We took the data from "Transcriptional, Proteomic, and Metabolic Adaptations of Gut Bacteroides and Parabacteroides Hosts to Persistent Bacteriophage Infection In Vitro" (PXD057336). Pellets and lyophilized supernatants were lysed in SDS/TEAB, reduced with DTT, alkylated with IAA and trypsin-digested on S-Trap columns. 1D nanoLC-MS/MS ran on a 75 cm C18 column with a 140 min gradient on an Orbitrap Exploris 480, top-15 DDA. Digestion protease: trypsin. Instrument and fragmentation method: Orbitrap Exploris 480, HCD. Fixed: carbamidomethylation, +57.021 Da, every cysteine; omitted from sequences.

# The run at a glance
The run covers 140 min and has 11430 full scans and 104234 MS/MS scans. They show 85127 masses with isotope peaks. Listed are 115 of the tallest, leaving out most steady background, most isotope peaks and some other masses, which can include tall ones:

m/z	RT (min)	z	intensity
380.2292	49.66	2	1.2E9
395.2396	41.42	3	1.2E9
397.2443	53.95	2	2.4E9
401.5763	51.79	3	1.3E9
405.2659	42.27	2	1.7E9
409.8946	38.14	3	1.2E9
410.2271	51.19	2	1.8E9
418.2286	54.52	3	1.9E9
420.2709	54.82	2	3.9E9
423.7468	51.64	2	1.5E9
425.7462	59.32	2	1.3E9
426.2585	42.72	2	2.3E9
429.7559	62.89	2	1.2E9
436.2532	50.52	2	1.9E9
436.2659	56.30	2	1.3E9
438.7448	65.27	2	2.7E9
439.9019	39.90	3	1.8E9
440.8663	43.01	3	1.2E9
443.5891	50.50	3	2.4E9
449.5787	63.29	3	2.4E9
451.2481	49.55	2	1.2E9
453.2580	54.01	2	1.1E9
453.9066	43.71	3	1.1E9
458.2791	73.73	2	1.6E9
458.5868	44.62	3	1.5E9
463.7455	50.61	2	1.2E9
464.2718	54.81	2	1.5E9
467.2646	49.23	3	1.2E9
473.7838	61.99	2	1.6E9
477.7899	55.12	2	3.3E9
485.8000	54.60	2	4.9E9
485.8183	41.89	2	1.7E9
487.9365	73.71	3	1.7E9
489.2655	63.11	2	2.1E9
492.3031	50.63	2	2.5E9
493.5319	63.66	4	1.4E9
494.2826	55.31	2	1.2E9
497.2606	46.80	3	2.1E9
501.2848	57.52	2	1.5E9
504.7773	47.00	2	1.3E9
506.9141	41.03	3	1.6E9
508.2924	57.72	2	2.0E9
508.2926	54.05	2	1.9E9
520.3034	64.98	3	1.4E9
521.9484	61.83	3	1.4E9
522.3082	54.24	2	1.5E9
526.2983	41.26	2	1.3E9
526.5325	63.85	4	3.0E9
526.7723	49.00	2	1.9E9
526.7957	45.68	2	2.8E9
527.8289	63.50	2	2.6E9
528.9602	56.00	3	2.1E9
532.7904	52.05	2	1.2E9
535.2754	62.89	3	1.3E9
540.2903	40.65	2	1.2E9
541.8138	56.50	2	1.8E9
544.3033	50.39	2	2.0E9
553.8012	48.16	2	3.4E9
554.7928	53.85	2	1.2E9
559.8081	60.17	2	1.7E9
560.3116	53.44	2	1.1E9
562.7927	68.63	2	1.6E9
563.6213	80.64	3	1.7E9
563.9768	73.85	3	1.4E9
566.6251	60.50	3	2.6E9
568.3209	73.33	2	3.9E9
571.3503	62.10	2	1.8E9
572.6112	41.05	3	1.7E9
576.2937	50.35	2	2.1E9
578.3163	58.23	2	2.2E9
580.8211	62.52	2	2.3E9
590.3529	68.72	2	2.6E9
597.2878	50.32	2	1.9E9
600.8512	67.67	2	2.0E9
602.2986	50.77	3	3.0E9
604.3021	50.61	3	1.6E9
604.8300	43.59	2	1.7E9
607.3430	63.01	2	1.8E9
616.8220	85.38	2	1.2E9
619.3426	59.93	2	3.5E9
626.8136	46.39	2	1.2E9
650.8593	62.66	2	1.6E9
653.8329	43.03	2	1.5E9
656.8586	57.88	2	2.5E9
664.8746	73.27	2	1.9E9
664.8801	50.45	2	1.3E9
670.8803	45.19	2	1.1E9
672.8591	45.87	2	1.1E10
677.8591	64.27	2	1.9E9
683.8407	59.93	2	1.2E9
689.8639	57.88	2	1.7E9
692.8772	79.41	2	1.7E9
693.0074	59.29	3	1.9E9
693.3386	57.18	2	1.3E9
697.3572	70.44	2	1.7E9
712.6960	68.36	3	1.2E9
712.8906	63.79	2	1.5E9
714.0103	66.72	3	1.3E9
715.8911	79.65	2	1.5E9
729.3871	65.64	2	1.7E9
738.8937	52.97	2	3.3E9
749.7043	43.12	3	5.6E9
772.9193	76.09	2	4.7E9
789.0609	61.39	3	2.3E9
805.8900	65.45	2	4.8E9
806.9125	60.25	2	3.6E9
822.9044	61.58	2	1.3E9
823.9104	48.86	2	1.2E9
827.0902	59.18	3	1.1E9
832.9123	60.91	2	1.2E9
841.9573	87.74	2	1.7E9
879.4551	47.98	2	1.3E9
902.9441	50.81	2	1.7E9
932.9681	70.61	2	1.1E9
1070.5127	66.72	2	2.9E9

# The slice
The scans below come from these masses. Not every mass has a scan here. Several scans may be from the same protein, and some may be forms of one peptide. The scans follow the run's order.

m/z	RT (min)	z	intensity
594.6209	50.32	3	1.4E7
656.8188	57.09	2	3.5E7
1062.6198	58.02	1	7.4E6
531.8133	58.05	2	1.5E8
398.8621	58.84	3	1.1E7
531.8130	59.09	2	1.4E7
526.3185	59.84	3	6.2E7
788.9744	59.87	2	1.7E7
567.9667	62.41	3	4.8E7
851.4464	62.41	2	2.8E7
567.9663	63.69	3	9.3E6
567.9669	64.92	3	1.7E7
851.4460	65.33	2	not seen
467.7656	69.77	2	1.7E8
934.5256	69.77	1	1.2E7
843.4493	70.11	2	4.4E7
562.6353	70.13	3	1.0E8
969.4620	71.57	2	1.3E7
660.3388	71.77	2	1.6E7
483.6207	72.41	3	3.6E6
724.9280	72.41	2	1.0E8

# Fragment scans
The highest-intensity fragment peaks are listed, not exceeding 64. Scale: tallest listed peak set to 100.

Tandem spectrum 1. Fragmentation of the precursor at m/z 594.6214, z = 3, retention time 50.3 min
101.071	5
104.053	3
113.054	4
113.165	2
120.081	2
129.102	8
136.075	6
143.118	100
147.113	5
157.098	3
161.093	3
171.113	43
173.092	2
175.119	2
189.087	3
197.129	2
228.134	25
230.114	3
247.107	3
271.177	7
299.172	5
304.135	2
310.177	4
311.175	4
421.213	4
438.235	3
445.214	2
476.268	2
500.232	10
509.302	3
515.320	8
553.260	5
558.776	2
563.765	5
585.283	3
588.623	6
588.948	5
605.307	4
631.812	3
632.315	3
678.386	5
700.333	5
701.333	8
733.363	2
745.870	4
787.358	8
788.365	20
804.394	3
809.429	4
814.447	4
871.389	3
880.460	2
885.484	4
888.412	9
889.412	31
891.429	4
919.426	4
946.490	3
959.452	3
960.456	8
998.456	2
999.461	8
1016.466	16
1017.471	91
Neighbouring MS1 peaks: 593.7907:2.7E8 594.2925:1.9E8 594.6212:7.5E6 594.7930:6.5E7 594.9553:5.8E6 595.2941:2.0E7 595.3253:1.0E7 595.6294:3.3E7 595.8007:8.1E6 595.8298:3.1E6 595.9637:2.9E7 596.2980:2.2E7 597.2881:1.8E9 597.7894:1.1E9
Ranking:
1. QYDLSQKDAQEAMVR [good]
Peak assignments: 101.071 -> a1 | 104.053 -> M immonium | 136.075 -> Y immonium | 175.119 -> y1 | 476.268 -> y4 | 588.623 -> precursor-H2O^3 | 588.948 -> precursor-NH3^3 | 605.307 -> y5 | 631.812 -> y11^2 | 632.315 -> y11^2 isotope | 733.363 -> y6 | 745.870 -> y13^2 | 804.394 -> y7 | 891.429 -> precursor^2 | 919.426 -> y8 | 960.456 -> b8-H2O
Probably co-isolated: AVGATSFDQYK/2 at m/z 593.79, with 147.113 -> y1 | 171.113 -> b2 | 228.134 -> b3 | 299.172 -> b4 | 310.177 -> y2 | 438.235 -> y3 | 553.260 -> y4 | 700.333 -> y5 | 787.358 -> y6 | 888.412 -> y7 | 959.452 -> y8 | 1016.466 -> y9

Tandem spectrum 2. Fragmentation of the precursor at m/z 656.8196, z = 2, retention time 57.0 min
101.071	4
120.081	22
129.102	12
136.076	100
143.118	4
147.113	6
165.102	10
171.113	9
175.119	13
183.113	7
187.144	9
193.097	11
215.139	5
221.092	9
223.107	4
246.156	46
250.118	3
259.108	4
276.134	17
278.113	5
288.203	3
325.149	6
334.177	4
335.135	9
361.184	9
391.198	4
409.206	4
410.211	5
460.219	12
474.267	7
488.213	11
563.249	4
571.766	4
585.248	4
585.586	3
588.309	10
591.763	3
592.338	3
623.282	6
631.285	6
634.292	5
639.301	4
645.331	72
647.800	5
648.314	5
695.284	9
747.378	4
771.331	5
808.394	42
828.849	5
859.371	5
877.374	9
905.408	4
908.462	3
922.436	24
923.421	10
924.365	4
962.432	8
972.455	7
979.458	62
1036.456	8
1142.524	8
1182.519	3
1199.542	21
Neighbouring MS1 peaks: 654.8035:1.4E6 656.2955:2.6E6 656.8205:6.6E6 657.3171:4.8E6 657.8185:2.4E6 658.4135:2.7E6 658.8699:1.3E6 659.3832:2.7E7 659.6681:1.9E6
Ranking:
1. LGYGNYGNLDAR [firm]
Peak assignments: 136.076 -> Y immonium | 143.118 -> a2 | 171.113 -> b2 | 175.119 -> y1 | 193.097 -> int GY-CO | 221.092 -> int GY | 246.156 -> y2 | 250.118 -> int NY-CO | 278.113 -> int NY | 334.177 -> b3 | 335.135 -> int YGN | 361.184 -> y3 | 391.198 -> b4 | 474.267 -> y4 | 488.213 -> b5-NH3 | 563.249 -> y10-NH3^2 | 571.766 -> y10^2 | 588.309 -> y5 | 591.763 -> y11-NH3^2 | 645.331 -> y6 | 808.394 -> y7 | 905.408 -> y8-NH3 | 922.436 -> y8 | 962.432 -> y9-NH3 | 979.458 -> y9 | 1142.524 -> y10 | 1182.519 -> y11-NH3 | 1199.542 -> y11

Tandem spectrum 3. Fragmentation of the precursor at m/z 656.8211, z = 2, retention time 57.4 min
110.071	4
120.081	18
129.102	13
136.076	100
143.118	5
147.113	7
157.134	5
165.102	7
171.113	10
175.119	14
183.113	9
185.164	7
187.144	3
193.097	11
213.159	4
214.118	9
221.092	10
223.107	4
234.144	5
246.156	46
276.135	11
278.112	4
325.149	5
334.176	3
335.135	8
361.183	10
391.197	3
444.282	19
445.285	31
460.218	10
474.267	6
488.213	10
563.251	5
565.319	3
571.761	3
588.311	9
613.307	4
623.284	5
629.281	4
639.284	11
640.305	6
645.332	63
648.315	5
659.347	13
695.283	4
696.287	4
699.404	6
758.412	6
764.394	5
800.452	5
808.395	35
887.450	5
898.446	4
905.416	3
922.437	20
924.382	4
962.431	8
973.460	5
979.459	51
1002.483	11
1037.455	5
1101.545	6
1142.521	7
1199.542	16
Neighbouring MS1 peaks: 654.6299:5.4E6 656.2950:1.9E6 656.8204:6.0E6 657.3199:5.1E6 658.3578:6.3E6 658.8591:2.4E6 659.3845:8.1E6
The same precursor as scan 2 and at about the same time. The peaks in common include that scan's y5, y6, y7, y8, y9, y10, y10^2 and y11.
Ranking:
1. LGYGNYGNLDAR [firm]
Peak assignments: 136.076 -> Y immonium | 143.118 -> a2 | 171.113 -> b2 | 175.119 -> y1 | 193.097 -> int GY-CO | 221.092 -> int GY | 246.156 -> y2 | 278.112 -> int NY | 334.176 -> b3 | 335.135 -> int YGN | 361.183 -> y3 | 391.197 -> b4 | 474.267 -> y4 | 488.213 -> b5-NH3 | 563.251 -> y10-NH3^2 | 571.761 -> y10^2 | 588.311 -> y5 | 645.332 -> y6 | 808.395 -> y7 | 905.416 -> y8-NH3 | 922.437 -> y8 | 962.431 -> y9-NH3 | 979.459 -> y9 | 1142.521 -> y10 | 1199.542 -> y11

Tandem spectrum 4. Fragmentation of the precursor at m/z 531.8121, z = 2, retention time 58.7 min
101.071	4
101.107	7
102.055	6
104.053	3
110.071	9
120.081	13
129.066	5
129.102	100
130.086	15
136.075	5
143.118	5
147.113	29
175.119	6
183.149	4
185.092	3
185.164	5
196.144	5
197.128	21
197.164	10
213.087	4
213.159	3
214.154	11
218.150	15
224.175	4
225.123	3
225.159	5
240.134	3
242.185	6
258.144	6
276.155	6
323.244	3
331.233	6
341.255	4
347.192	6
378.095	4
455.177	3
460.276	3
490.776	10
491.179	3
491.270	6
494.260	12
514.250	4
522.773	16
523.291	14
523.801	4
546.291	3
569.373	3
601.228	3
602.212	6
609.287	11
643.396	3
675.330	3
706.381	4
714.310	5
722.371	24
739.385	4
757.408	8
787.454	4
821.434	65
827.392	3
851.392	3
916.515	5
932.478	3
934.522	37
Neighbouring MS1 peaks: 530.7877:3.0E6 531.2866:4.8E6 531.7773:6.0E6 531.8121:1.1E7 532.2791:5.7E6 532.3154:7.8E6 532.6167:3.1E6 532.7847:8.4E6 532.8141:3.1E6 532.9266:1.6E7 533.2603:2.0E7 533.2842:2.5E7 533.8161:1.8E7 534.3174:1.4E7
Ranking:
1. KLVLDFAEK [firm]
Peak assignments: 101.107 -> a1 | 102.055 -> E immonium | 120.081 -> F immonium | 129.102 -> y1-H2O | 130.086 -> y1-NH3 | 147.113 -> y1 | 185.164 -> int LV-CO | 213.159 -> int LV | 224.175 -> b2-H2O | 225.159 -> b2-NH3 | 242.185 -> b2 | 258.144 -> y2-H2O | 276.155 -> y2 | 323.244 -> b3-H2O | 341.255 -> b3 | 347.192 -> y3 | 494.260 -> y4 | 609.287 -> y5 | 722.371 -> y6 | 821.434 -> y7 | 916.515 -> b8 | 934.522 -> y8

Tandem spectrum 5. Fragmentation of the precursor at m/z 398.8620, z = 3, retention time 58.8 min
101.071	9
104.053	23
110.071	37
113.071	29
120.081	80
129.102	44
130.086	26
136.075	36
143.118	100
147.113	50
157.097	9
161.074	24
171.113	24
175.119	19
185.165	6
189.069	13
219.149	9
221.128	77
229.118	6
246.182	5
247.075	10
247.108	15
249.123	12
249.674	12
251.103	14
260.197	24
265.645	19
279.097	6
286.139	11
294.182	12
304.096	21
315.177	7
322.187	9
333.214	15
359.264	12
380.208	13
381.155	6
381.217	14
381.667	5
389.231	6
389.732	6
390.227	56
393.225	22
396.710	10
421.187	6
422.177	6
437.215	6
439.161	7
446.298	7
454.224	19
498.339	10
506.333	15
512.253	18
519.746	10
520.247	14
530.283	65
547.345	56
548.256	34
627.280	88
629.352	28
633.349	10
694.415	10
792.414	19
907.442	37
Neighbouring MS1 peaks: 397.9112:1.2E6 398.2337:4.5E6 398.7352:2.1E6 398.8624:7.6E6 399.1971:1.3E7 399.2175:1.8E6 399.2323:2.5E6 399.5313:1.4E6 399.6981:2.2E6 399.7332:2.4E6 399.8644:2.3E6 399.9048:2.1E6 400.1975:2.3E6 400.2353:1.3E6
Ranking:
1. VGMDYVHAFR [firm]
Peak assignments: 104.053 -> M immonium | 110.071 -> H immonium | 120.081 -> F immonium | 129.102 -> a2 | 136.075 -> Y immonium | 157.097 -> b2 | 175.119 -> y1 | 265.645 -> y4^2 | 304.096 -> int GMD | 315.177 -> y5^2 | 322.187 -> y2 | 393.225 -> y3 | 396.710 -> y6^2 | 454.224 -> y7^2 | 519.746 -> y8^2 | 530.283 -> y4 | 548.256 -> y9^2 | 629.352 -> y5 | 792.414 -> y6 | 907.442 -> y7

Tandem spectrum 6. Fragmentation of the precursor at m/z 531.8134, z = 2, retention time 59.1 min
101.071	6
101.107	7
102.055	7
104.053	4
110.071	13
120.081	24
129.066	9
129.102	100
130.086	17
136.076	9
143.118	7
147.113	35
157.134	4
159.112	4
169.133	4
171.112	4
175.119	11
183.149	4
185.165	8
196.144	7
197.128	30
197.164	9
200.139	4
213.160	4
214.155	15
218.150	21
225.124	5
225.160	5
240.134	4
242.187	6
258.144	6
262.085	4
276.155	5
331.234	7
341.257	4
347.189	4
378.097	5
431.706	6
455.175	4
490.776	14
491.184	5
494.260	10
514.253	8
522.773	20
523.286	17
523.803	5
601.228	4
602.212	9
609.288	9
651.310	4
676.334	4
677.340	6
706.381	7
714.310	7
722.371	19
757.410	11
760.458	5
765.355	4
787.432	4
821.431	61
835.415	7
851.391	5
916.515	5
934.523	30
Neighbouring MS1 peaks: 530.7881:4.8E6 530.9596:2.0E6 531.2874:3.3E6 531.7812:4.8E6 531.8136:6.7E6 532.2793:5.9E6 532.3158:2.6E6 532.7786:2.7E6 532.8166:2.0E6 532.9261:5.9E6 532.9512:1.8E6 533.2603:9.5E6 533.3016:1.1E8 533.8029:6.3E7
The same precursor as scan 4 and at about the same time. Recurring here: scan 4's b8, y1, y2, y3, y4, y5, y6 and y8.
Ranking:
1. KLVLDFAEK [firm]
Peak assignments: 101.107 -> a1 | 102.055 -> E immonium | 120.081 -> F immonium | 129.102 -> y1-H2O | 130.086 -> y1-NH3 | 147.113 -> y1 | 225.160 -> b2-NH3 | 242.187 -> b2 | 258.144 -> y2-H2O | 276.155 -> y2 | 341.257 -> b3 | 347.189 -> y3 | 494.260 -> y4 | 609.288 -> y5 | 722.371 -> y6 | 916.515 -> b8 | 934.523 -> y8

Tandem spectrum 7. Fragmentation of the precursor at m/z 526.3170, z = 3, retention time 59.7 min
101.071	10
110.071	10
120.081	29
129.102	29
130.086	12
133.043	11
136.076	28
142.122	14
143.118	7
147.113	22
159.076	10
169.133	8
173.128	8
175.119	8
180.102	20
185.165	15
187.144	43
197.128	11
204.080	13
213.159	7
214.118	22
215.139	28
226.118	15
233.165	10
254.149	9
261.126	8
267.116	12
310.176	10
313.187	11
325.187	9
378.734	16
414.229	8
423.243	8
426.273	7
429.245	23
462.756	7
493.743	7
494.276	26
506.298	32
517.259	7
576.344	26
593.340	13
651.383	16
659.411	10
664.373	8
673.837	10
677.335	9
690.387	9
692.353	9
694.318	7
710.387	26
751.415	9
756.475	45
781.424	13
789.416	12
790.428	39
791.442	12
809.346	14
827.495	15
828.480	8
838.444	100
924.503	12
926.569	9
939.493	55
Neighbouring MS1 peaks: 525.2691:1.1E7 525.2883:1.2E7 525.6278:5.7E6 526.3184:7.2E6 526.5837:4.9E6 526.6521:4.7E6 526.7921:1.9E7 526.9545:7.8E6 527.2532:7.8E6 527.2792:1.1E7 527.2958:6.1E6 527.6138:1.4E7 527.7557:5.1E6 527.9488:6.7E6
Ranking:
1. VNVLPQVAPPTVSKK [firm]
Peak assignments: 101.071 -> Q immonium | 129.102 -> y1-H2O | 130.086 -> y1-NH3 | 147.113 -> y1 | 214.118 -> b2 | 313.187 -> b3 | 325.187 -> int PQV | 378.734 -> y7^2 | 426.273 -> b4 | 506.298 -> b5-NH3 | 576.344 -> y11^2 | 651.383 -> b6 | 659.411 -> y6 | 827.495 -> y8 | 926.569 -> y9
Probably co-isolated: ITGAGFPVYK/2 at m/z 526.79, with 215.139 -> b2 | 310.176 -> y2 | 710.387 -> y6 | 781.424 -> y7 | 838.444 -> y8 | 939.493 -> y9

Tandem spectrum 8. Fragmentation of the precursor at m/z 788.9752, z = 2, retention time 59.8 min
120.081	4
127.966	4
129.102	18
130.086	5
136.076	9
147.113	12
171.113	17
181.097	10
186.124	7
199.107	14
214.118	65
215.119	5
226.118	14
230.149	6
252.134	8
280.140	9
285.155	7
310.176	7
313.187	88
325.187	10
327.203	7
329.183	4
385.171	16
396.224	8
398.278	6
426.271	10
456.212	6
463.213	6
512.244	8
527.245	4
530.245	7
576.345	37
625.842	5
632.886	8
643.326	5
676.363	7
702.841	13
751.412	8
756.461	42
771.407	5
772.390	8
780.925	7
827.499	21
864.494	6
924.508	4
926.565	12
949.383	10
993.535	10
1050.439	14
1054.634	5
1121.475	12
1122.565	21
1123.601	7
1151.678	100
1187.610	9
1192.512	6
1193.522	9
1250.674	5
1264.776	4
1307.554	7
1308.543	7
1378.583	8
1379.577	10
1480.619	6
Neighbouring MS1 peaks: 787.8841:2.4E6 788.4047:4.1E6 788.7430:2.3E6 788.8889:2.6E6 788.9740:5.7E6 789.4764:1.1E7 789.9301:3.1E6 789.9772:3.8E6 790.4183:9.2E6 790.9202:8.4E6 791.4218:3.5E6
Same neutral mass as scan 7, at another charge and at about the same time. The peaks in common include that scan's b2, b3, b4, y1, y8, y9 and y11^2.
Ranking:
1. VNVLPQVAPPTVSKK [firm]
Peak assignments: 129.102 -> y1-H2O | 130.086 -> y1-NH3 | 147.113 -> y1 | 171.113 -> int VA | 181.097 -> int PT-H2O | 186.124 -> a2 | 199.107 -> int PT | 214.118 -> b2 | 226.118 -> int PQ | 313.187 -> b3 | 325.187 -> int PQV | 327.203 -> int NVL | 396.224 -> int PQVA | 398.278 -> a4 | 426.271 -> b4 | 576.345 -> y11^2 | 632.886 -> y12^2 | 756.461 -> y7 | 827.499 -> y8 | 926.565 -> y9 | 1054.634 -> y10 | 1151.678 -> y11

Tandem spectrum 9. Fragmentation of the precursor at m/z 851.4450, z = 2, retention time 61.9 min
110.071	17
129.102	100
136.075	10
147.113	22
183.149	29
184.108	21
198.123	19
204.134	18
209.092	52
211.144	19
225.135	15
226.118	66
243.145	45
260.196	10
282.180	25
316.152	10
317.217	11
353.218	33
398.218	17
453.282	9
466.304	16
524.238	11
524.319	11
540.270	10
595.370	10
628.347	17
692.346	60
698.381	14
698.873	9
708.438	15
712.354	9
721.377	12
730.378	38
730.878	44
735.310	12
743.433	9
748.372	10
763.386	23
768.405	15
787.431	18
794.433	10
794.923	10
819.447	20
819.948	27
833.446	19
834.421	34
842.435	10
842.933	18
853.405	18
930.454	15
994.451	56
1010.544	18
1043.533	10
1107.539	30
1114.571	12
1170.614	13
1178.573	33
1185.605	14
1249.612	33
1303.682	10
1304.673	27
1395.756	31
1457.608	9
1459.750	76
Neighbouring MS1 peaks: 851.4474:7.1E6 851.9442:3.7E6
Ranking:
1. NKPIAAICAAPMM[+15.9949]LGK [tentative]
2. NKPIAAICAAPM[+15.9949]MLGK [speculative]
Positional isomers that this scan does not fully resolve.
Peak assignments, taking the likeliest candidate: 129.102 -> y1-H2O | 147.113 -> y1 | 183.149 -> int PI-CO | 204.134 -> y2 | 211.144 -> int PI | 225.135 -> b2-H2O | 226.118 -> b2-NH3 | 243.145 -> b2 | 282.180 -> int PIA | 317.217 -> y3 | 353.218 -> int PIAA | 453.282 -> b4 | 466.304 -> int PIAAI | 524.319 -> b5 | 628.347 -> y6-CH4SO | 692.346 -> y6 | 698.381 -> y14-CH4SO^2 | 708.438 -> b7 | 730.378 -> y14^2 | 730.878 -> y14^2 isotope | 763.386 -> y7 | 819.447 -> precursor-CH4SO^2 | 819.948 -> precursor-CH4SO^2 isotope | 834.421 -> y8 | 842.435 -> precursor-H2O^2 | 842.933 -> precursor-NH3^2 | 930.454 -> y9-CH4SO | 994.451 -> y9 | 1010.544 -> b10 | 1043.533 -> y10-CH4SO | 1107.539 -> y10 | 1114.571 -> y11-CH4SO | 1178.573 -> y11 | 1185.605 -> y12-CH4SO | 1249.612 -> y12 | 1395.756 -> y14-CH4SO | 1459.750 -> y14

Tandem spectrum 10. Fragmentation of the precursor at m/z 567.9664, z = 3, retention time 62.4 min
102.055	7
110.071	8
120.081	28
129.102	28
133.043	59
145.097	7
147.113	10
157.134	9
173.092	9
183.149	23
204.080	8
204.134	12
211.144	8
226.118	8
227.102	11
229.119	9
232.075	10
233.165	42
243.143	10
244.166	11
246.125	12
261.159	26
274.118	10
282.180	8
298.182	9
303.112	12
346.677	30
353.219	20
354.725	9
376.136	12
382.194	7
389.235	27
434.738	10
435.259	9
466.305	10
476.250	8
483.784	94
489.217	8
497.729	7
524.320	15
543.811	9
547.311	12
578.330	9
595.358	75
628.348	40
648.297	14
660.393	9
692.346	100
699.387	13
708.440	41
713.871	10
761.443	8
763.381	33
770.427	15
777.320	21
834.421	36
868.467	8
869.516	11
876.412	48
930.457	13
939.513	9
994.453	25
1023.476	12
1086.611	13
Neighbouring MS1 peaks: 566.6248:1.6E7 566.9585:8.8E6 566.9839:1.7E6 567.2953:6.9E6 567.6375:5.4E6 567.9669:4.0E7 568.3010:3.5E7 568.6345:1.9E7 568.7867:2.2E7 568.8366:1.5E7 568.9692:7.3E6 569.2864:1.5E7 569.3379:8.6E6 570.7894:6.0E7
Ranking:
1. NKPIAAICAAPMM[+15.9949]LGK [tentative]
2. NKPIAAICAAPM[+15.9949]MLGK [tentative]
Positional isomers that this scan does not fully resolve.
Peak assignments, taking the likeliest candidate: 129.102 -> y1-H2O | 133.043 -> C(cam) immonium | 147.113 -> y1 | 204.134 -> y2 | 226.118 -> b2-NH3 | 243.143 -> b2 | 282.180 -> int PIA | 298.182 -> b6^2 | 303.112 -> int CAA | 346.677 -> y6^2 | 353.219 -> int PIAA | 354.725 -> b7^2 | 376.136 -> int PMM[+15.9949] | 382.194 -> y7^2 | 434.738 -> b8^2 | 466.305 -> int PIAAI | 489.217 -> y9-NH3^2 | 497.729 -> y9^2 | 524.320 -> b5 | 578.330 -> b6-NH3 | 595.358 -> b6 | 628.348 -> y6-CH4SO | 692.346 -> y6 | 699.387 -> y7-CH4SO | 708.440 -> b7 | 763.381 -> y7 | 770.427 -> y8-CH4SO | 834.421 -> y8 | 868.467 -> b8 | 930.457 -> y9-CH4SO | 939.513 -> b9 | 994.453 -> y9
Probably co-isolated: LFVEGDMTPK/2 at m/z 568.79, with 244.166 -> y2 | 261.159 -> b2 | 476.250 -> y4 | 648.297 -> y6 | 876.412 -> y8 | 1023.476 -> y9

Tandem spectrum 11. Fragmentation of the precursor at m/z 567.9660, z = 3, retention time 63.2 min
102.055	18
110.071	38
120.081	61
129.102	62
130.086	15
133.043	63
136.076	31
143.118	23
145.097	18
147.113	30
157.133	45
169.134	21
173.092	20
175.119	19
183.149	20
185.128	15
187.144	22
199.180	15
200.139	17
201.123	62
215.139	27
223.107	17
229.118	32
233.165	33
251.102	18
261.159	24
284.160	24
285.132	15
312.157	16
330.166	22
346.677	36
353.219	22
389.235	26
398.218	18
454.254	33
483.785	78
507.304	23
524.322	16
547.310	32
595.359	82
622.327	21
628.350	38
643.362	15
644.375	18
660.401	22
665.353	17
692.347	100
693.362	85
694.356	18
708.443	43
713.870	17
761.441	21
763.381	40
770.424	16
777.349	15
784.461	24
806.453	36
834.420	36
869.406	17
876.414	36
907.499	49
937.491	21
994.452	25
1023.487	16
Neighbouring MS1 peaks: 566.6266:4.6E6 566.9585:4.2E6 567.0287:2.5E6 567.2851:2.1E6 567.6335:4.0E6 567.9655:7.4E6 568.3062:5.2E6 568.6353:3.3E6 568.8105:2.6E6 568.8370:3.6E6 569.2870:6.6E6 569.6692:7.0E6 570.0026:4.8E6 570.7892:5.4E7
Ranking:
1. NKPIAAICAAPMM[+15.9949]LGK [tentative]
2. NKPIAAICAAPM[+15.9949]MLGK [tentative]
Positional isomers that this scan does not fully resolve.
Peak assignments, taking the likeliest candidate: 129.102 -> y1-H2O | 130.086 -> y1-NH3 | 133.043 -> C(cam) immonium | 147.113 -> y1 | 346.677 -> y6^2 | 353.219 -> int PIAA | 524.322 -> b5 | 595.359 -> b6 | 628.350 -> y6-CH4SO | 692.347 -> y6 | 708.443 -> b7 | 763.381 -> y7 | 770.424 -> y8-CH4SO | 834.420 -> y8 | 994.452 -> y9

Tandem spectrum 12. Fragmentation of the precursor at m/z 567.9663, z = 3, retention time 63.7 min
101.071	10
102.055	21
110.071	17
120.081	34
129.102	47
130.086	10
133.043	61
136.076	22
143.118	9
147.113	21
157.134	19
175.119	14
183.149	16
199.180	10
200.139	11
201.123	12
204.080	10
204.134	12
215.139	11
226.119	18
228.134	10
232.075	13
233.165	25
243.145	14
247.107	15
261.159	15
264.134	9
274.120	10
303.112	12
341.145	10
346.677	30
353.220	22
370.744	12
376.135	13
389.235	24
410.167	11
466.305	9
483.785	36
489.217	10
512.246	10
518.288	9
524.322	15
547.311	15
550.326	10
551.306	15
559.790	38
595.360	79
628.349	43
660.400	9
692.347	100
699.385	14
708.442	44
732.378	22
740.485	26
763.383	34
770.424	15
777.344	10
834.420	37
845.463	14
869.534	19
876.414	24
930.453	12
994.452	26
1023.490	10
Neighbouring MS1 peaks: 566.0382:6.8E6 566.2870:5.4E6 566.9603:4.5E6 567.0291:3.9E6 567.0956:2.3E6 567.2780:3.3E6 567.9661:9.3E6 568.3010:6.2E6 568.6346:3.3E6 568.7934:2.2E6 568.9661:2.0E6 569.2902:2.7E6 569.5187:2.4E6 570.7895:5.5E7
Ranking:
1. NKPIAAICAAPMM[+15.9949]LGK [tentative]
2. NKPIAAICAAPM[+15.9949]MLGK [tentative]
Positional isomers that this scan does not fully resolve.
Peak assignments, taking the likeliest candidate: 129.102 -> y1-H2O | 130.086 -> y1-NH3 | 133.043 -> C(cam) immonium | 147.113 -> y1 | 204.134 -> y2 | 226.119 -> b2-NH3 | 243.145 -> b2 | 303.112 -> int CAA | 346.677 -> y6^2 | 353.220 -> int PIAA | 376.135 -> int PMM[+15.9949] | 466.305 -> int PIAAI | 489.217 -> y9-NH3^2 | 524.322 -> b5 | 595.360 -> b6 | 628.349 -> y6-CH4SO | 692.347 -> y6 | 699.385 -> y7-CH4SO | 708.442 -> b7 | 763.383 -> y7 | 770.424 -> y8-CH4SO | 834.420 -> y8 | 930.453 -> y9-CH4SO | 994.452 -> y9

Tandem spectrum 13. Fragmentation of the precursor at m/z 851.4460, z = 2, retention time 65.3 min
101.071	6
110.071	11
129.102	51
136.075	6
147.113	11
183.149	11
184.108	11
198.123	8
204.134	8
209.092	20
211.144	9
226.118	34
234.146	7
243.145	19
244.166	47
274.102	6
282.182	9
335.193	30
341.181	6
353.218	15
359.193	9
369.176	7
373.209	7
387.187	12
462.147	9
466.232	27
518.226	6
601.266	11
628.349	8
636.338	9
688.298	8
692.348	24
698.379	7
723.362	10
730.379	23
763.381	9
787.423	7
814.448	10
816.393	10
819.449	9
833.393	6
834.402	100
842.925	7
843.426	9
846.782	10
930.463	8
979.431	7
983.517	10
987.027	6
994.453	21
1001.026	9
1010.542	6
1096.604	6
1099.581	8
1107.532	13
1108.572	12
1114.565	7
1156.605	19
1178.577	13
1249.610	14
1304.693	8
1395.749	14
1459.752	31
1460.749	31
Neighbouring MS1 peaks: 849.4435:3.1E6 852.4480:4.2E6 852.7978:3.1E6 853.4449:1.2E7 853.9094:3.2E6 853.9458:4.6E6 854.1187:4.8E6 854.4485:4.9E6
Ranking:
1. NKPIAAICAAPMM[+15.9949]LGK [tentative]
2. NKPIAAICAAPM[+15.9949]MLGK [tentative]
Positional isomers that this scan does not fully resolve.
Peak assignments, taking the likeliest candidate: 129.102 -> y1-H2O | 147.113 -> y1 | 204.134 -> y2 | 226.118 -> b2-NH3 | 243.145 -> b2 | 282.182 -> int PIA | 353.218 -> int PIAA | 628.349 -> y6-CH4SO | 692.348 -> y6 | 698.379 -> y14-CH4SO^2 | 730.379 -> y14^2 | 763.381 -> y7 | 819.449 -> precursor-CH4SO^2 | 842.925 -> precursor-NH3^2 | 843.426 -> precursor-NH3^2 isotope | 994.453 -> y9 | 1010.542 -> b10 | 1107.532 -> y10 | 1178.577 -> y11 | 1249.610 -> y12 | 1395.749 -> y14-CH4SO | 1459.752 -> y14 | 1460.749 -> y14 isotope

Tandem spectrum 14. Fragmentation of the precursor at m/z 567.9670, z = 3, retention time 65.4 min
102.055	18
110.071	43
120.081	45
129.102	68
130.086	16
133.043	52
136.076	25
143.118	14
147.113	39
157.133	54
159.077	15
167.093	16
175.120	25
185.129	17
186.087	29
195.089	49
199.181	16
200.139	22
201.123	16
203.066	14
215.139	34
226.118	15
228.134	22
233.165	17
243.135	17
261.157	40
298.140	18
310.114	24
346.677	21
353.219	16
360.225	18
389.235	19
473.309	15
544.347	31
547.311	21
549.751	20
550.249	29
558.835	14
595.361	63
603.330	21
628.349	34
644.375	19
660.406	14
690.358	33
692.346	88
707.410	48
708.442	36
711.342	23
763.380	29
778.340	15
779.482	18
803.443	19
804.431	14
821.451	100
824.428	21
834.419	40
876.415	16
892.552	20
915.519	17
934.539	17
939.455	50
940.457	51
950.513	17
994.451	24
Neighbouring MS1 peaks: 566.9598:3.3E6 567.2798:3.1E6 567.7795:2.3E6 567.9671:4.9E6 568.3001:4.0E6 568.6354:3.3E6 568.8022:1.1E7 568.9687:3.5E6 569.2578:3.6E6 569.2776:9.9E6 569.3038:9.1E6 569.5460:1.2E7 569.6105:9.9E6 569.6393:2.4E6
Ranking:
1. NKPIAAICAAPMM[+15.9949]LGK [tentative]
2. NKPIAAICAAPM[+15.9949]MLGK [speculative]
Positional isomers that this scan does not fully resolve.
Peak assignments, taking the likeliest candidate: 129.102 -> y1-H2O | 130.086 -> y1-NH3 | 133.043 -> C(cam) immonium | 147.113 -> y1 | 226.118 -> b2-NH3 | 346.677 -> y6^2 | 353.219 -> int PIAA | 595.361 -> b6 | 628.349 -> y6-CH4SO | 692.346 -> y6 | 708.442 -> b7 | 763.380 -> y7 | 834.419 -> y8 | 994.451 -> y9

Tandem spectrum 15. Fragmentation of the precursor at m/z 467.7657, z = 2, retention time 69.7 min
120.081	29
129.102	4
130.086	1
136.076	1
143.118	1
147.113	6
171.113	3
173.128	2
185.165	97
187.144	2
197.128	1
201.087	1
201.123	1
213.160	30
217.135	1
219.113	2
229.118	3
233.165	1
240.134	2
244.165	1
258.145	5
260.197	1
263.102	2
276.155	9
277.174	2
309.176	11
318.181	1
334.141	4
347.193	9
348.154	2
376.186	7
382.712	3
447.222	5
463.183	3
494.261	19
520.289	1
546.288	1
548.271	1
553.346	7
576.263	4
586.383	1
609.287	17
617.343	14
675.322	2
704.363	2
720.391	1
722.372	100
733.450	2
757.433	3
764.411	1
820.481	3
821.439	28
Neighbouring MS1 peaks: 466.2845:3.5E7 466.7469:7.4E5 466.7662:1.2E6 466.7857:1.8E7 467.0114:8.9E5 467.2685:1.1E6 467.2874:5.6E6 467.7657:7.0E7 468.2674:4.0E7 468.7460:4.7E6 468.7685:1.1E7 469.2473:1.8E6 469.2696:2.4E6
Compared with scan 4, the neutral mass is about 128.09 Da lighter. The peaks in common include that scan's y1, y2, y3, y4, y5, y6 and y7. Shifted by that mass: that scan's b3 to 213.160 (b2 here).
Ranking:
1. LVLDFAEK [firm]
Peak assignments: 120.081 -> F immonium | 129.102 -> y1-H2O | 130.086 -> y1-NH3 | 147.113 -> y1 | 185.165 -> a2 | 201.087 -> int AE | 201.123 -> int LD-CO | 213.160 -> b2 | 219.113 -> int FA | 229.118 -> int LD | 258.145 -> y2-H2O | 263.102 -> int DF | 276.155 -> y2 | 334.141 -> int DFA | 347.193 -> y3 | 348.154 -> int FAE | 376.186 -> int LDF | 447.222 -> int LDFA | 463.183 -> int DFAE | 494.261 -> y4 | 609.287 -> y5 | 704.363 -> y6-H2O | 722.372 -> y6 | 821.439 -> y7
Probably co-isolated: IGFPVM[+15.9949]VR/2 at m/z 467.76, with 171.113 -> b2 | 318.181 -> b3 | 520.289 -> y4 | 617.343 -> y5 | 764.411 -> y6

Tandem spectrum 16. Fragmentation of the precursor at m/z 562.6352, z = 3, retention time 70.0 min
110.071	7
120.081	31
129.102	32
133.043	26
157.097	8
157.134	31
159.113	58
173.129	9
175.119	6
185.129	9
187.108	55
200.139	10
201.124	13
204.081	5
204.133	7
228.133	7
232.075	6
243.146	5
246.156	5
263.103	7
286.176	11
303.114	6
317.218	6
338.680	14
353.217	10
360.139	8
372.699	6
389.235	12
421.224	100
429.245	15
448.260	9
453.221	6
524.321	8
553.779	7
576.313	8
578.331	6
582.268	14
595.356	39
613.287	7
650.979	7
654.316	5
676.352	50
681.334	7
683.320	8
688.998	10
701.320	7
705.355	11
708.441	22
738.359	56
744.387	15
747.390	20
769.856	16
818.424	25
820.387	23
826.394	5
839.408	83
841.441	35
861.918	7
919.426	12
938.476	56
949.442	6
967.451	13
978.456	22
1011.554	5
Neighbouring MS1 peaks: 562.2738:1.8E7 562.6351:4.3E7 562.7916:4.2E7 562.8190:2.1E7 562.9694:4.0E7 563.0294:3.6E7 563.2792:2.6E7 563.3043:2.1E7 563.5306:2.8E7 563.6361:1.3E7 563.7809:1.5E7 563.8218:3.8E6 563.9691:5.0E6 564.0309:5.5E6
Ranking:
1. NKPIAAICAAPMMLGK [firm]
Peak assignments: 129.102 -> y1-H2O | 133.043 -> C(cam) immonium | 159.113 -> y3^2 | 187.108 -> y2-NH3 | 204.133 -> y2 | 243.146 -> b2 | 303.114 -> int CAA | 317.218 -> y3 | 338.680 -> y6^2 | 353.217 -> int PIAA | 360.139 -> int PMM | 448.260 -> y4 | 524.321 -> b5 | 578.331 -> b6-NH3 | 595.356 -> b6 | 676.352 -> y6 | 708.441 -> b7 | 747.390 -> y7 | 818.424 -> y8 | 978.456 -> y9
Probably co-isolated: SVVTGVEMFR/2 at m/z 562.79, with 175.119 -> y1 | 286.176 -> b3 | 582.268 -> y4 | 738.359 -> y6 | 839.408 -> y7 | 938.476 -> y8

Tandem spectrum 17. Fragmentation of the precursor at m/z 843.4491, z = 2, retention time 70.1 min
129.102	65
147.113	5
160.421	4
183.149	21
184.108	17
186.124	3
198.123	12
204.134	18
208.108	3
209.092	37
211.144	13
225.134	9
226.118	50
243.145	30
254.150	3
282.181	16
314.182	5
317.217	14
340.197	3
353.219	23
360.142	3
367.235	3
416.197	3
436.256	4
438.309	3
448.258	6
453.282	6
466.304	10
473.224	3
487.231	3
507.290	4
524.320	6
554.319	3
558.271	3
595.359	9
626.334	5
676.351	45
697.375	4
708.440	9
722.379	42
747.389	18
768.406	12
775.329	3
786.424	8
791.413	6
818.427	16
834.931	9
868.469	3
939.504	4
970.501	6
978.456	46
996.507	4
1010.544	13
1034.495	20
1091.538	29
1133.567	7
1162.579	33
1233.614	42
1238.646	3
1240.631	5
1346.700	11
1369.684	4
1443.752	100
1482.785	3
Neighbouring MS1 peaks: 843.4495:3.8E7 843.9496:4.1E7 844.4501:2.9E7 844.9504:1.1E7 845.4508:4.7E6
Same neutral mass as scan 16, in a different charge state and at about the same time. Shared peaks include that scan's b7, y2, y3, y4, y6, y7, y8 and y9.
Ranking:
1. NKPIAAICAAPMMLGK [firm]
Peak assignments: 129.102 -> y1-H2O | 147.113 -> y1 | 183.149 -> int PI-CO | 186.124 -> y2-H2O | 204.134 -> y2 | 211.144 -> int PI | 225.134 -> b2-H2O | 226.118 -> b2-NH3 | 243.145 -> b2 | 282.181 -> int PIA | 317.217 -> y3 | 340.197 -> b3 | 353.219 -> int PIAA | 360.142 -> int PMM | 416.197 -> int AAIC | 436.256 -> b4-NH3 | 448.258 -> y4 | 453.282 -> b4 | 466.304 -> int PIAAI | 473.224 -> int PMML | 507.290 -> b5-NH3 | 524.320 -> b5 | 595.359 -> b6 | 626.334 -> int PIAAIC | 676.351 -> y6 | 708.440 -> b7 | 722.379 -> y14^2 | 747.389 -> y7 | 786.424 -> y15^2 | 818.427 -> y8 | 834.931 -> precursor-NH3^2 | 868.469 -> b8 | 939.504 -> b9 | 978.456 -> y9 | 1010.544 -> b10 | 1091.538 -> y10 | 1162.579 -> y11 | 1233.614 -> y12 | 1238.646 -> b12 | 1346.700 -> y13 | 1369.684 -> b13 | 1443.752 -> y14

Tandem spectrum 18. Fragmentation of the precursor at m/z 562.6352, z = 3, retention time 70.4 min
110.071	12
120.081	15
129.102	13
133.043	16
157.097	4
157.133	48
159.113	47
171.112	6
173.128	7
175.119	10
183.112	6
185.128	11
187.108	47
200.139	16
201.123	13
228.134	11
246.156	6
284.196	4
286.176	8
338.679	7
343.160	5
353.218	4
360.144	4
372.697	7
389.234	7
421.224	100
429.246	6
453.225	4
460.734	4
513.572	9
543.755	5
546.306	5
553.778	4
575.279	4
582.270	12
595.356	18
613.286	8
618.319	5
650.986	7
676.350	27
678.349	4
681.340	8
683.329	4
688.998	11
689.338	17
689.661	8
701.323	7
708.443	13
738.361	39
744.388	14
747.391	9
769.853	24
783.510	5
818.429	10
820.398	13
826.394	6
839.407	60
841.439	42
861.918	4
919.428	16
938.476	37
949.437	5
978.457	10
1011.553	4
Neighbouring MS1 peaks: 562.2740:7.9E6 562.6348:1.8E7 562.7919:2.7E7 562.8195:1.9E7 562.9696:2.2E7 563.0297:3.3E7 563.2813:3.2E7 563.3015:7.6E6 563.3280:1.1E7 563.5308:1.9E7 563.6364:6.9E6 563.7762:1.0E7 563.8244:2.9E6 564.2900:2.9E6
Same precursor as scan 16 and at about the same time. Shared peaks include that scan's b6, b7, y3^2, y6, y6^2, y7, y8 and y9.
Ranking:
1. NKPIAAICAAPMMLGK [good]
Peak assignments: 129.102 -> y1-H2O | 133.043 -> C(cam) immonium | 159.113 -> y3^2 | 187.108 -> y2-NH3 | 338.679 -> y6^2 | 353.218 -> int PIAA | 360.144 -> int PMM | 595.356 -> b6 | 676.350 -> y6 | 708.443 -> b7 | 747.391 -> y7 | 818.429 -> y8 | 978.457 -> y9
Probably co-isolated: SVVTGVEMFR/2 at m/z 562.79, with 175.119 -> y1 | 286.176 -> b3 | 453.225 -> y3 | 582.270 -> y4 | 681.340 -> y5 | 738.361 -> y6 | 839.407 -> y7 | 938.476 -> y8

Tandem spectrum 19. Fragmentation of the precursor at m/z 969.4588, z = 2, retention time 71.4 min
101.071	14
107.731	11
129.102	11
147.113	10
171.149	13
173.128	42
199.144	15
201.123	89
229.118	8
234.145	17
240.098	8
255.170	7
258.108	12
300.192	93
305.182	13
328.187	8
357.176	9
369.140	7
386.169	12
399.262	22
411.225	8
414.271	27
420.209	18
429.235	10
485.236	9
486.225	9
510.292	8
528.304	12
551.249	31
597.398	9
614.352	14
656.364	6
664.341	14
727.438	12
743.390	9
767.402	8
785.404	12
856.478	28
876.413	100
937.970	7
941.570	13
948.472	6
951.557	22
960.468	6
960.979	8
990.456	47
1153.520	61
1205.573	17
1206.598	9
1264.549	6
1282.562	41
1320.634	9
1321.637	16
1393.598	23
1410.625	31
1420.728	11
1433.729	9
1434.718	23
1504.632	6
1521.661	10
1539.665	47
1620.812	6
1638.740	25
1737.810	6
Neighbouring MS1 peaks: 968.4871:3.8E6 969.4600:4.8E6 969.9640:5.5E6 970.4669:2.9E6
Ranking:
1. TVVVEQEYNPDIMDASK [firm]
Peak assignments: 101.071 -> Q immonium | 129.102 -> y1-H2O | 147.113 -> y1 | 171.149 -> int VV-CO | 173.128 -> a2 | 199.144 -> int VV | 201.123 -> b2 | 229.118 -> int VE | 234.145 -> y2 | 240.098 -> int EQ-H2O | 258.108 -> int EQ | 300.192 -> b3 | 305.182 -> y3 | 328.187 -> int VVE | 357.176 -> int VEQ | 399.262 -> b4 | 420.209 -> y4 | 510.292 -> b5-H2O | 528.304 -> b5 | 551.249 -> y5 | 656.364 -> b6 | 664.341 -> y6 | 767.402 -> b7-H2O | 785.404 -> b7 | 876.413 -> y8 | 948.472 -> b8 | 990.456 -> y9 | 1153.520 -> y10 | 1264.549 -> y11-H2O | 1282.562 -> y11 | 1393.598 -> y12-NH3 | 1410.625 -> y12 | 1521.661 -> y13-H2O | 1539.665 -> y13 | 1638.740 -> y14 | 1737.810 -> y15

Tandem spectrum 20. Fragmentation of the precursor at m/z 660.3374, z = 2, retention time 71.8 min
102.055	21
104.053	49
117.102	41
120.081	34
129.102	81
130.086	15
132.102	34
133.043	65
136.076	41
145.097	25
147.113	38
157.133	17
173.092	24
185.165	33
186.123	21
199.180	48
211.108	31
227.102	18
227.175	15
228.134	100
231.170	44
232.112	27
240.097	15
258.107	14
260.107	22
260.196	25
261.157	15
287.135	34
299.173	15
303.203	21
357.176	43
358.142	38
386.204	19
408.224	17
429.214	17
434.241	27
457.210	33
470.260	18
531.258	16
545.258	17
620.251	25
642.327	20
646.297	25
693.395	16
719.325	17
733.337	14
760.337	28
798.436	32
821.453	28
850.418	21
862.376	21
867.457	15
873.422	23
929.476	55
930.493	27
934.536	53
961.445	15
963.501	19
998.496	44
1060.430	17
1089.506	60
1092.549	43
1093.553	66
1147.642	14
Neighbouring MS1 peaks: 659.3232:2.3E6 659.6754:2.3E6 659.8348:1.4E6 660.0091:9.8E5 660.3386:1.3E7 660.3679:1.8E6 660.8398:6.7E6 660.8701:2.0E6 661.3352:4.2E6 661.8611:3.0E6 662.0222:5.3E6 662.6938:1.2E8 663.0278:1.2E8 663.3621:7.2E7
Ranking:
1. VQELKEAMCVI [firm]
Peak assignments: 102.055 -> E immonium | 104.053 -> M immonium | 132.102 -> y1 | 133.043 -> C(cam) immonium | 211.108 -> b2-NH3 | 228.134 -> b2 | 231.170 -> y2 | 357.176 -> b3 | 470.260 -> b4 | 545.258 -> b9^2 | 798.436 -> b7 | 850.418 -> y7 | 929.476 -> b8 | 963.501 -> y8 | 1089.506 -> b9 | 1092.549 -> y9
Probably co-isolated: TANVIQSVVFNK/2 at m/z 660.37, with 147.113 -> y1 | 173.092 -> b2 | 261.157 -> y2 | 287.135 -> b3 | 386.204 -> b4 | 408.224 -> y3 | 693.395 -> y6 | 821.453 -> y7 | 934.536 -> y8 | 1147.642 -> y10

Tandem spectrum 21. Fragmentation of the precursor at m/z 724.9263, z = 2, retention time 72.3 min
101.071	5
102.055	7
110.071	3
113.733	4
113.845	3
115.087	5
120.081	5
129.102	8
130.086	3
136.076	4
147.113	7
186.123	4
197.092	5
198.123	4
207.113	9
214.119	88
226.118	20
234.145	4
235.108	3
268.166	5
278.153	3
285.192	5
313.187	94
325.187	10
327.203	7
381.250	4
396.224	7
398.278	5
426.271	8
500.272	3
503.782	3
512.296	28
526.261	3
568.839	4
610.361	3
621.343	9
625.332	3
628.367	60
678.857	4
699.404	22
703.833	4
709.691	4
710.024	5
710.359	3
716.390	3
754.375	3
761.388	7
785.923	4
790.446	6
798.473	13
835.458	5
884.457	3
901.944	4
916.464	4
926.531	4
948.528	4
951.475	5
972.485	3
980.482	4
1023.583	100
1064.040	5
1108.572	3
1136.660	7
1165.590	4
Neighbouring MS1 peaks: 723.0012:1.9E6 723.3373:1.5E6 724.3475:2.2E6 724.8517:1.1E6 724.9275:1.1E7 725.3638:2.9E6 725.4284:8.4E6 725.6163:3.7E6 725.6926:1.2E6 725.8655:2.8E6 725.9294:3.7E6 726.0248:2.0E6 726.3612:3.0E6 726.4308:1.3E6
Against scan 7, this peptide measures about 128.09 Da lighter. Shared peaks include that scan's b2, b3, b4 and y1. Moved by the same mass, divided by the ion's charge: that scan's y8 to 699.404 (y7 here), y9 to 798.473 (y8 here), y11^2 to 512.296 (y10^2 here).
Ranking:
1. VNVLPQVAPPTVSK [firm]
Peak assignments: 101.071 -> Q immonium | 129.102 -> y1-H2O | 130.086 -> y1-NH3 | 147.113 -> y1 | 186.123 -> a2 | 197.092 -> b2-NH3 | 198.123 -> int PQ-CO | 214.119 -> b2 | 226.118 -> int PQ | 234.145 -> y2 | 268.166 -> int VAP | 285.192 -> a3 | 313.187 -> b3 | 325.187 -> int PQV | 327.203 -> int NVL | 396.224 -> int PQVA | 398.278 -> a4 | 426.271 -> b4 | 503.782 -> y10-NH3^2 | 512.296 -> y10^2 | 568.839 -> y11^2 | 610.361 -> y6-H2O | 628.367 -> y6 | 699.404 -> y7 | 798.473 -> y8 | 926.531 -> y9 | 1023.583 -> y10 | 1136.660 -> y11

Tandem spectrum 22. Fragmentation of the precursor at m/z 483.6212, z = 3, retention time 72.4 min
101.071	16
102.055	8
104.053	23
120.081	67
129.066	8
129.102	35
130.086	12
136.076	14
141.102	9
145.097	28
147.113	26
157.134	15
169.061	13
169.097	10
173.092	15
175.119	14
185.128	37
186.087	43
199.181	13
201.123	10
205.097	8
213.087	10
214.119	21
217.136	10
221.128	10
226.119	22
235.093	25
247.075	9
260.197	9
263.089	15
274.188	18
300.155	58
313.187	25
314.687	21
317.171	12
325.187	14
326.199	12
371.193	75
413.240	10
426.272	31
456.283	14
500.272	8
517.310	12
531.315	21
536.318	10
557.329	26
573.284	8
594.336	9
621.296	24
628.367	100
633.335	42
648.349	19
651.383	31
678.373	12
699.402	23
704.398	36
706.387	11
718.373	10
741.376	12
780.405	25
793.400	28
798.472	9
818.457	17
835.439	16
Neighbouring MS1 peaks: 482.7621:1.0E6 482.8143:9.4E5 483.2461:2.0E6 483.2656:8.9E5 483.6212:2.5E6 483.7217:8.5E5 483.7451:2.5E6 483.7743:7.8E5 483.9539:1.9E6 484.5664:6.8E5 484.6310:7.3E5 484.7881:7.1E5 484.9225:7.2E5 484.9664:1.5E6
Same neutral mass as scan 21, in a different charge state and at about the same time. The peaks in common include scan 21's b2, b3, b4, y1, y6, y7 and y8.
Ranking:
1. VNVLPQVAPPTVSK [firm]
Peak assignments: 101.071 -> Q immonium | 129.102 -> y1-H2O | 130.086 -> y1-NH3 | 147.113 -> y1 | 214.119 -> b2 | 313.187 -> b3 | 314.687 -> y6^2 | 325.187 -> int PQV | 426.272 -> b4 | 531.315 -> y5 | 628.367 -> y6 | 651.383 -> b6 | 699.402 -> y7 | 798.472 -> y8

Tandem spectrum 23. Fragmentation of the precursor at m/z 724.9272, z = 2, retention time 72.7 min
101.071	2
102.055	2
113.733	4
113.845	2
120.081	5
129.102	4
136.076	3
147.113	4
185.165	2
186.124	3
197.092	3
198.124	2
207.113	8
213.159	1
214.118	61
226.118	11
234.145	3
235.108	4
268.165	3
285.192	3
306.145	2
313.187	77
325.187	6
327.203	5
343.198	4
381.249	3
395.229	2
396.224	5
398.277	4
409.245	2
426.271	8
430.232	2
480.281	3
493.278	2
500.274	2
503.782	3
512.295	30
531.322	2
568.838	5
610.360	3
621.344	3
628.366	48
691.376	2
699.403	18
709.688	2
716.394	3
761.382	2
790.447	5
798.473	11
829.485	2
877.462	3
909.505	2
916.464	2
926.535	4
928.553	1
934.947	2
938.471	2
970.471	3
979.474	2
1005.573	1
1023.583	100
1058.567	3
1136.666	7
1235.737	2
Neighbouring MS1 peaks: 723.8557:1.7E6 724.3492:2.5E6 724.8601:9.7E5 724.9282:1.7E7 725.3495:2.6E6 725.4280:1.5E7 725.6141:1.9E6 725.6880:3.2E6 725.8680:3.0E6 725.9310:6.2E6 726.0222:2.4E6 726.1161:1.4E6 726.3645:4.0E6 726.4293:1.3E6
Same precursor as scan 21 and at about the same time. Shared peaks include that scan's y6, y7, y8, y9, y10, y10^2, y11 and y11^2.
Ranking:
1. VNVLPQVAPPTVSK [firm]
Peak assignments: 101.071 -> Q immonium | 129.102 -> y1-H2O | 147.113 -> y1 | 185.165 -> int VL-CO | 186.124 -> a2 | 197.092 -> b2-NH3 | 198.124 -> int PQ-CO | 213.159 -> int VL | 214.118 -> b2 | 226.118 -> int PQ | 234.145 -> y2 | 268.165 -> int VAP | 285.192 -> a3 | 313.187 -> b3 | 325.187 -> int PQV | 327.203 -> int NVL | 395.229 -> int PPTV | 396.224 -> int PQVA | 398.277 -> a4 | 409.245 -> b4-NH3 | 426.271 -> b4 | 493.278 -> int PQVAP | 503.782 -> y10-NH3^2 | 512.295 -> y10^2 | 568.838 -> y11^2 | 610.360 -> y6-H2O | 628.366 -> y6 | 699.403 -> y7 | 798.473 -> y8 | 909.505 -> y9-NH3 | 926.535 -> y9 | 1005.573 -> y10-H2O | 1023.583 -> y10 | 1136.666 -> y11 | 1235.737 -> y12

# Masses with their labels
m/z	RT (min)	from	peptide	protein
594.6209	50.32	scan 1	QYDLSQKDAQEAMVR	Vitamin B12 transporter BtuB (A0A6N2UXU8)
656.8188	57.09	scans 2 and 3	LGYGNYGNLDAR	Vitamin B12 transporter BtuB (A0A6N2UXU8)
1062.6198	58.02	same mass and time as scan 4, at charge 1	KLVLDFAEK	DJ-1 family protein (A0A3E4KY99)
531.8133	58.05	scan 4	KLVLDFAEK	DJ-1 family protein (A0A3E4KY99)
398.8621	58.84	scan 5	VGMDYVHAFR	Vitamin B12 transporter BtuB (A0A6N2UXU8)
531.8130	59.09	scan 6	KLVLDFAEK	DJ-1 family protein (A0A3E4KY99)
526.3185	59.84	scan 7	VNVLPQVAPPTVSKK	Vitamin B12 transporter BtuB (A0A6N2UXU8)
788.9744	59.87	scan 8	VNVLPQVAPPTVSKK	Vitamin B12 transporter BtuB (A0A6N2UXU8)
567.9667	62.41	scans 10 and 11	NKPIAAICAAPMM[+15.9949]LGK (site uncertain)	DJ-1 family protein (A0A3E4KY99)
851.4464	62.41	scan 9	NKPIAAICAAPMM[+15.9949]LGK (site uncertain)	DJ-1 family protein (A0A3E4KY99)
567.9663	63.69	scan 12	NKPIAAICAAPMM[+15.9949]LGK (site uncertain)	DJ-1 family protein (A0A3E4KY99)
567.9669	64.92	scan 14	NKPIAAICAAPMM[+15.9949]LGK (site uncertain)	DJ-1 family protein (A0A3E4KY99)
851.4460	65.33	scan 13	NKPIAAICAAPMM[+15.9949]LGK (site uncertain)	DJ-1 family protein (A0A3E4KY99)
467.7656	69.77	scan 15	LVLDFAEK	DJ-1 family protein (A0A3E4KY99)
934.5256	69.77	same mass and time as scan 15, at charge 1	LVLDFAEK	DJ-1 family protein (A0A3E4KY99)
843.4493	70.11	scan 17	NKPIAAICAAPMMLGK	DJ-1 family protein (A0A3E4KY99)
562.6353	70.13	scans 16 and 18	NKPIAAICAAPMMLGK	DJ-1 family protein (A0A3E4KY99)
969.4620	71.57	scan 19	TVVVEQEYNPDIMDASK	Vitamin B12 transporter BtuB (A0A6N2UXU8)
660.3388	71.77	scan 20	VQELKEAMCVI	DJ-1 family protein (A0A3E4KY99)
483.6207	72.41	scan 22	VNVLPQVAPPTVSK	Vitamin B12 transporter BtuB (A0A6N2UXU8)
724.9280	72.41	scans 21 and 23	VNVLPQVAPPTVSK	Vitamin B12 transporter BtuB (A0A6N2UXU8)

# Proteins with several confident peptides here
- Scans 1, 2, 3, 5, 7, 8, 19, 21, 22 and 23: 6 peptides of Vitamin B12 transporter BtuB (btuB_5, A0A6N2UXU8, Bacteroides intestinalis). These scans cover residues 34-65, 103-114, 158-167 and 227-241 of its 551 residues.
- Scans 4, 6, 9, 10, 11, 12, 13, 14, 15, 16, 17, 18 and 20: 4 peptides of DJ-1 family protein (DWX27_21460, A0A3E4KY99, Bacteroides intestinalis). These scans cover residues 87-111 and 172-182 of its 182 residues.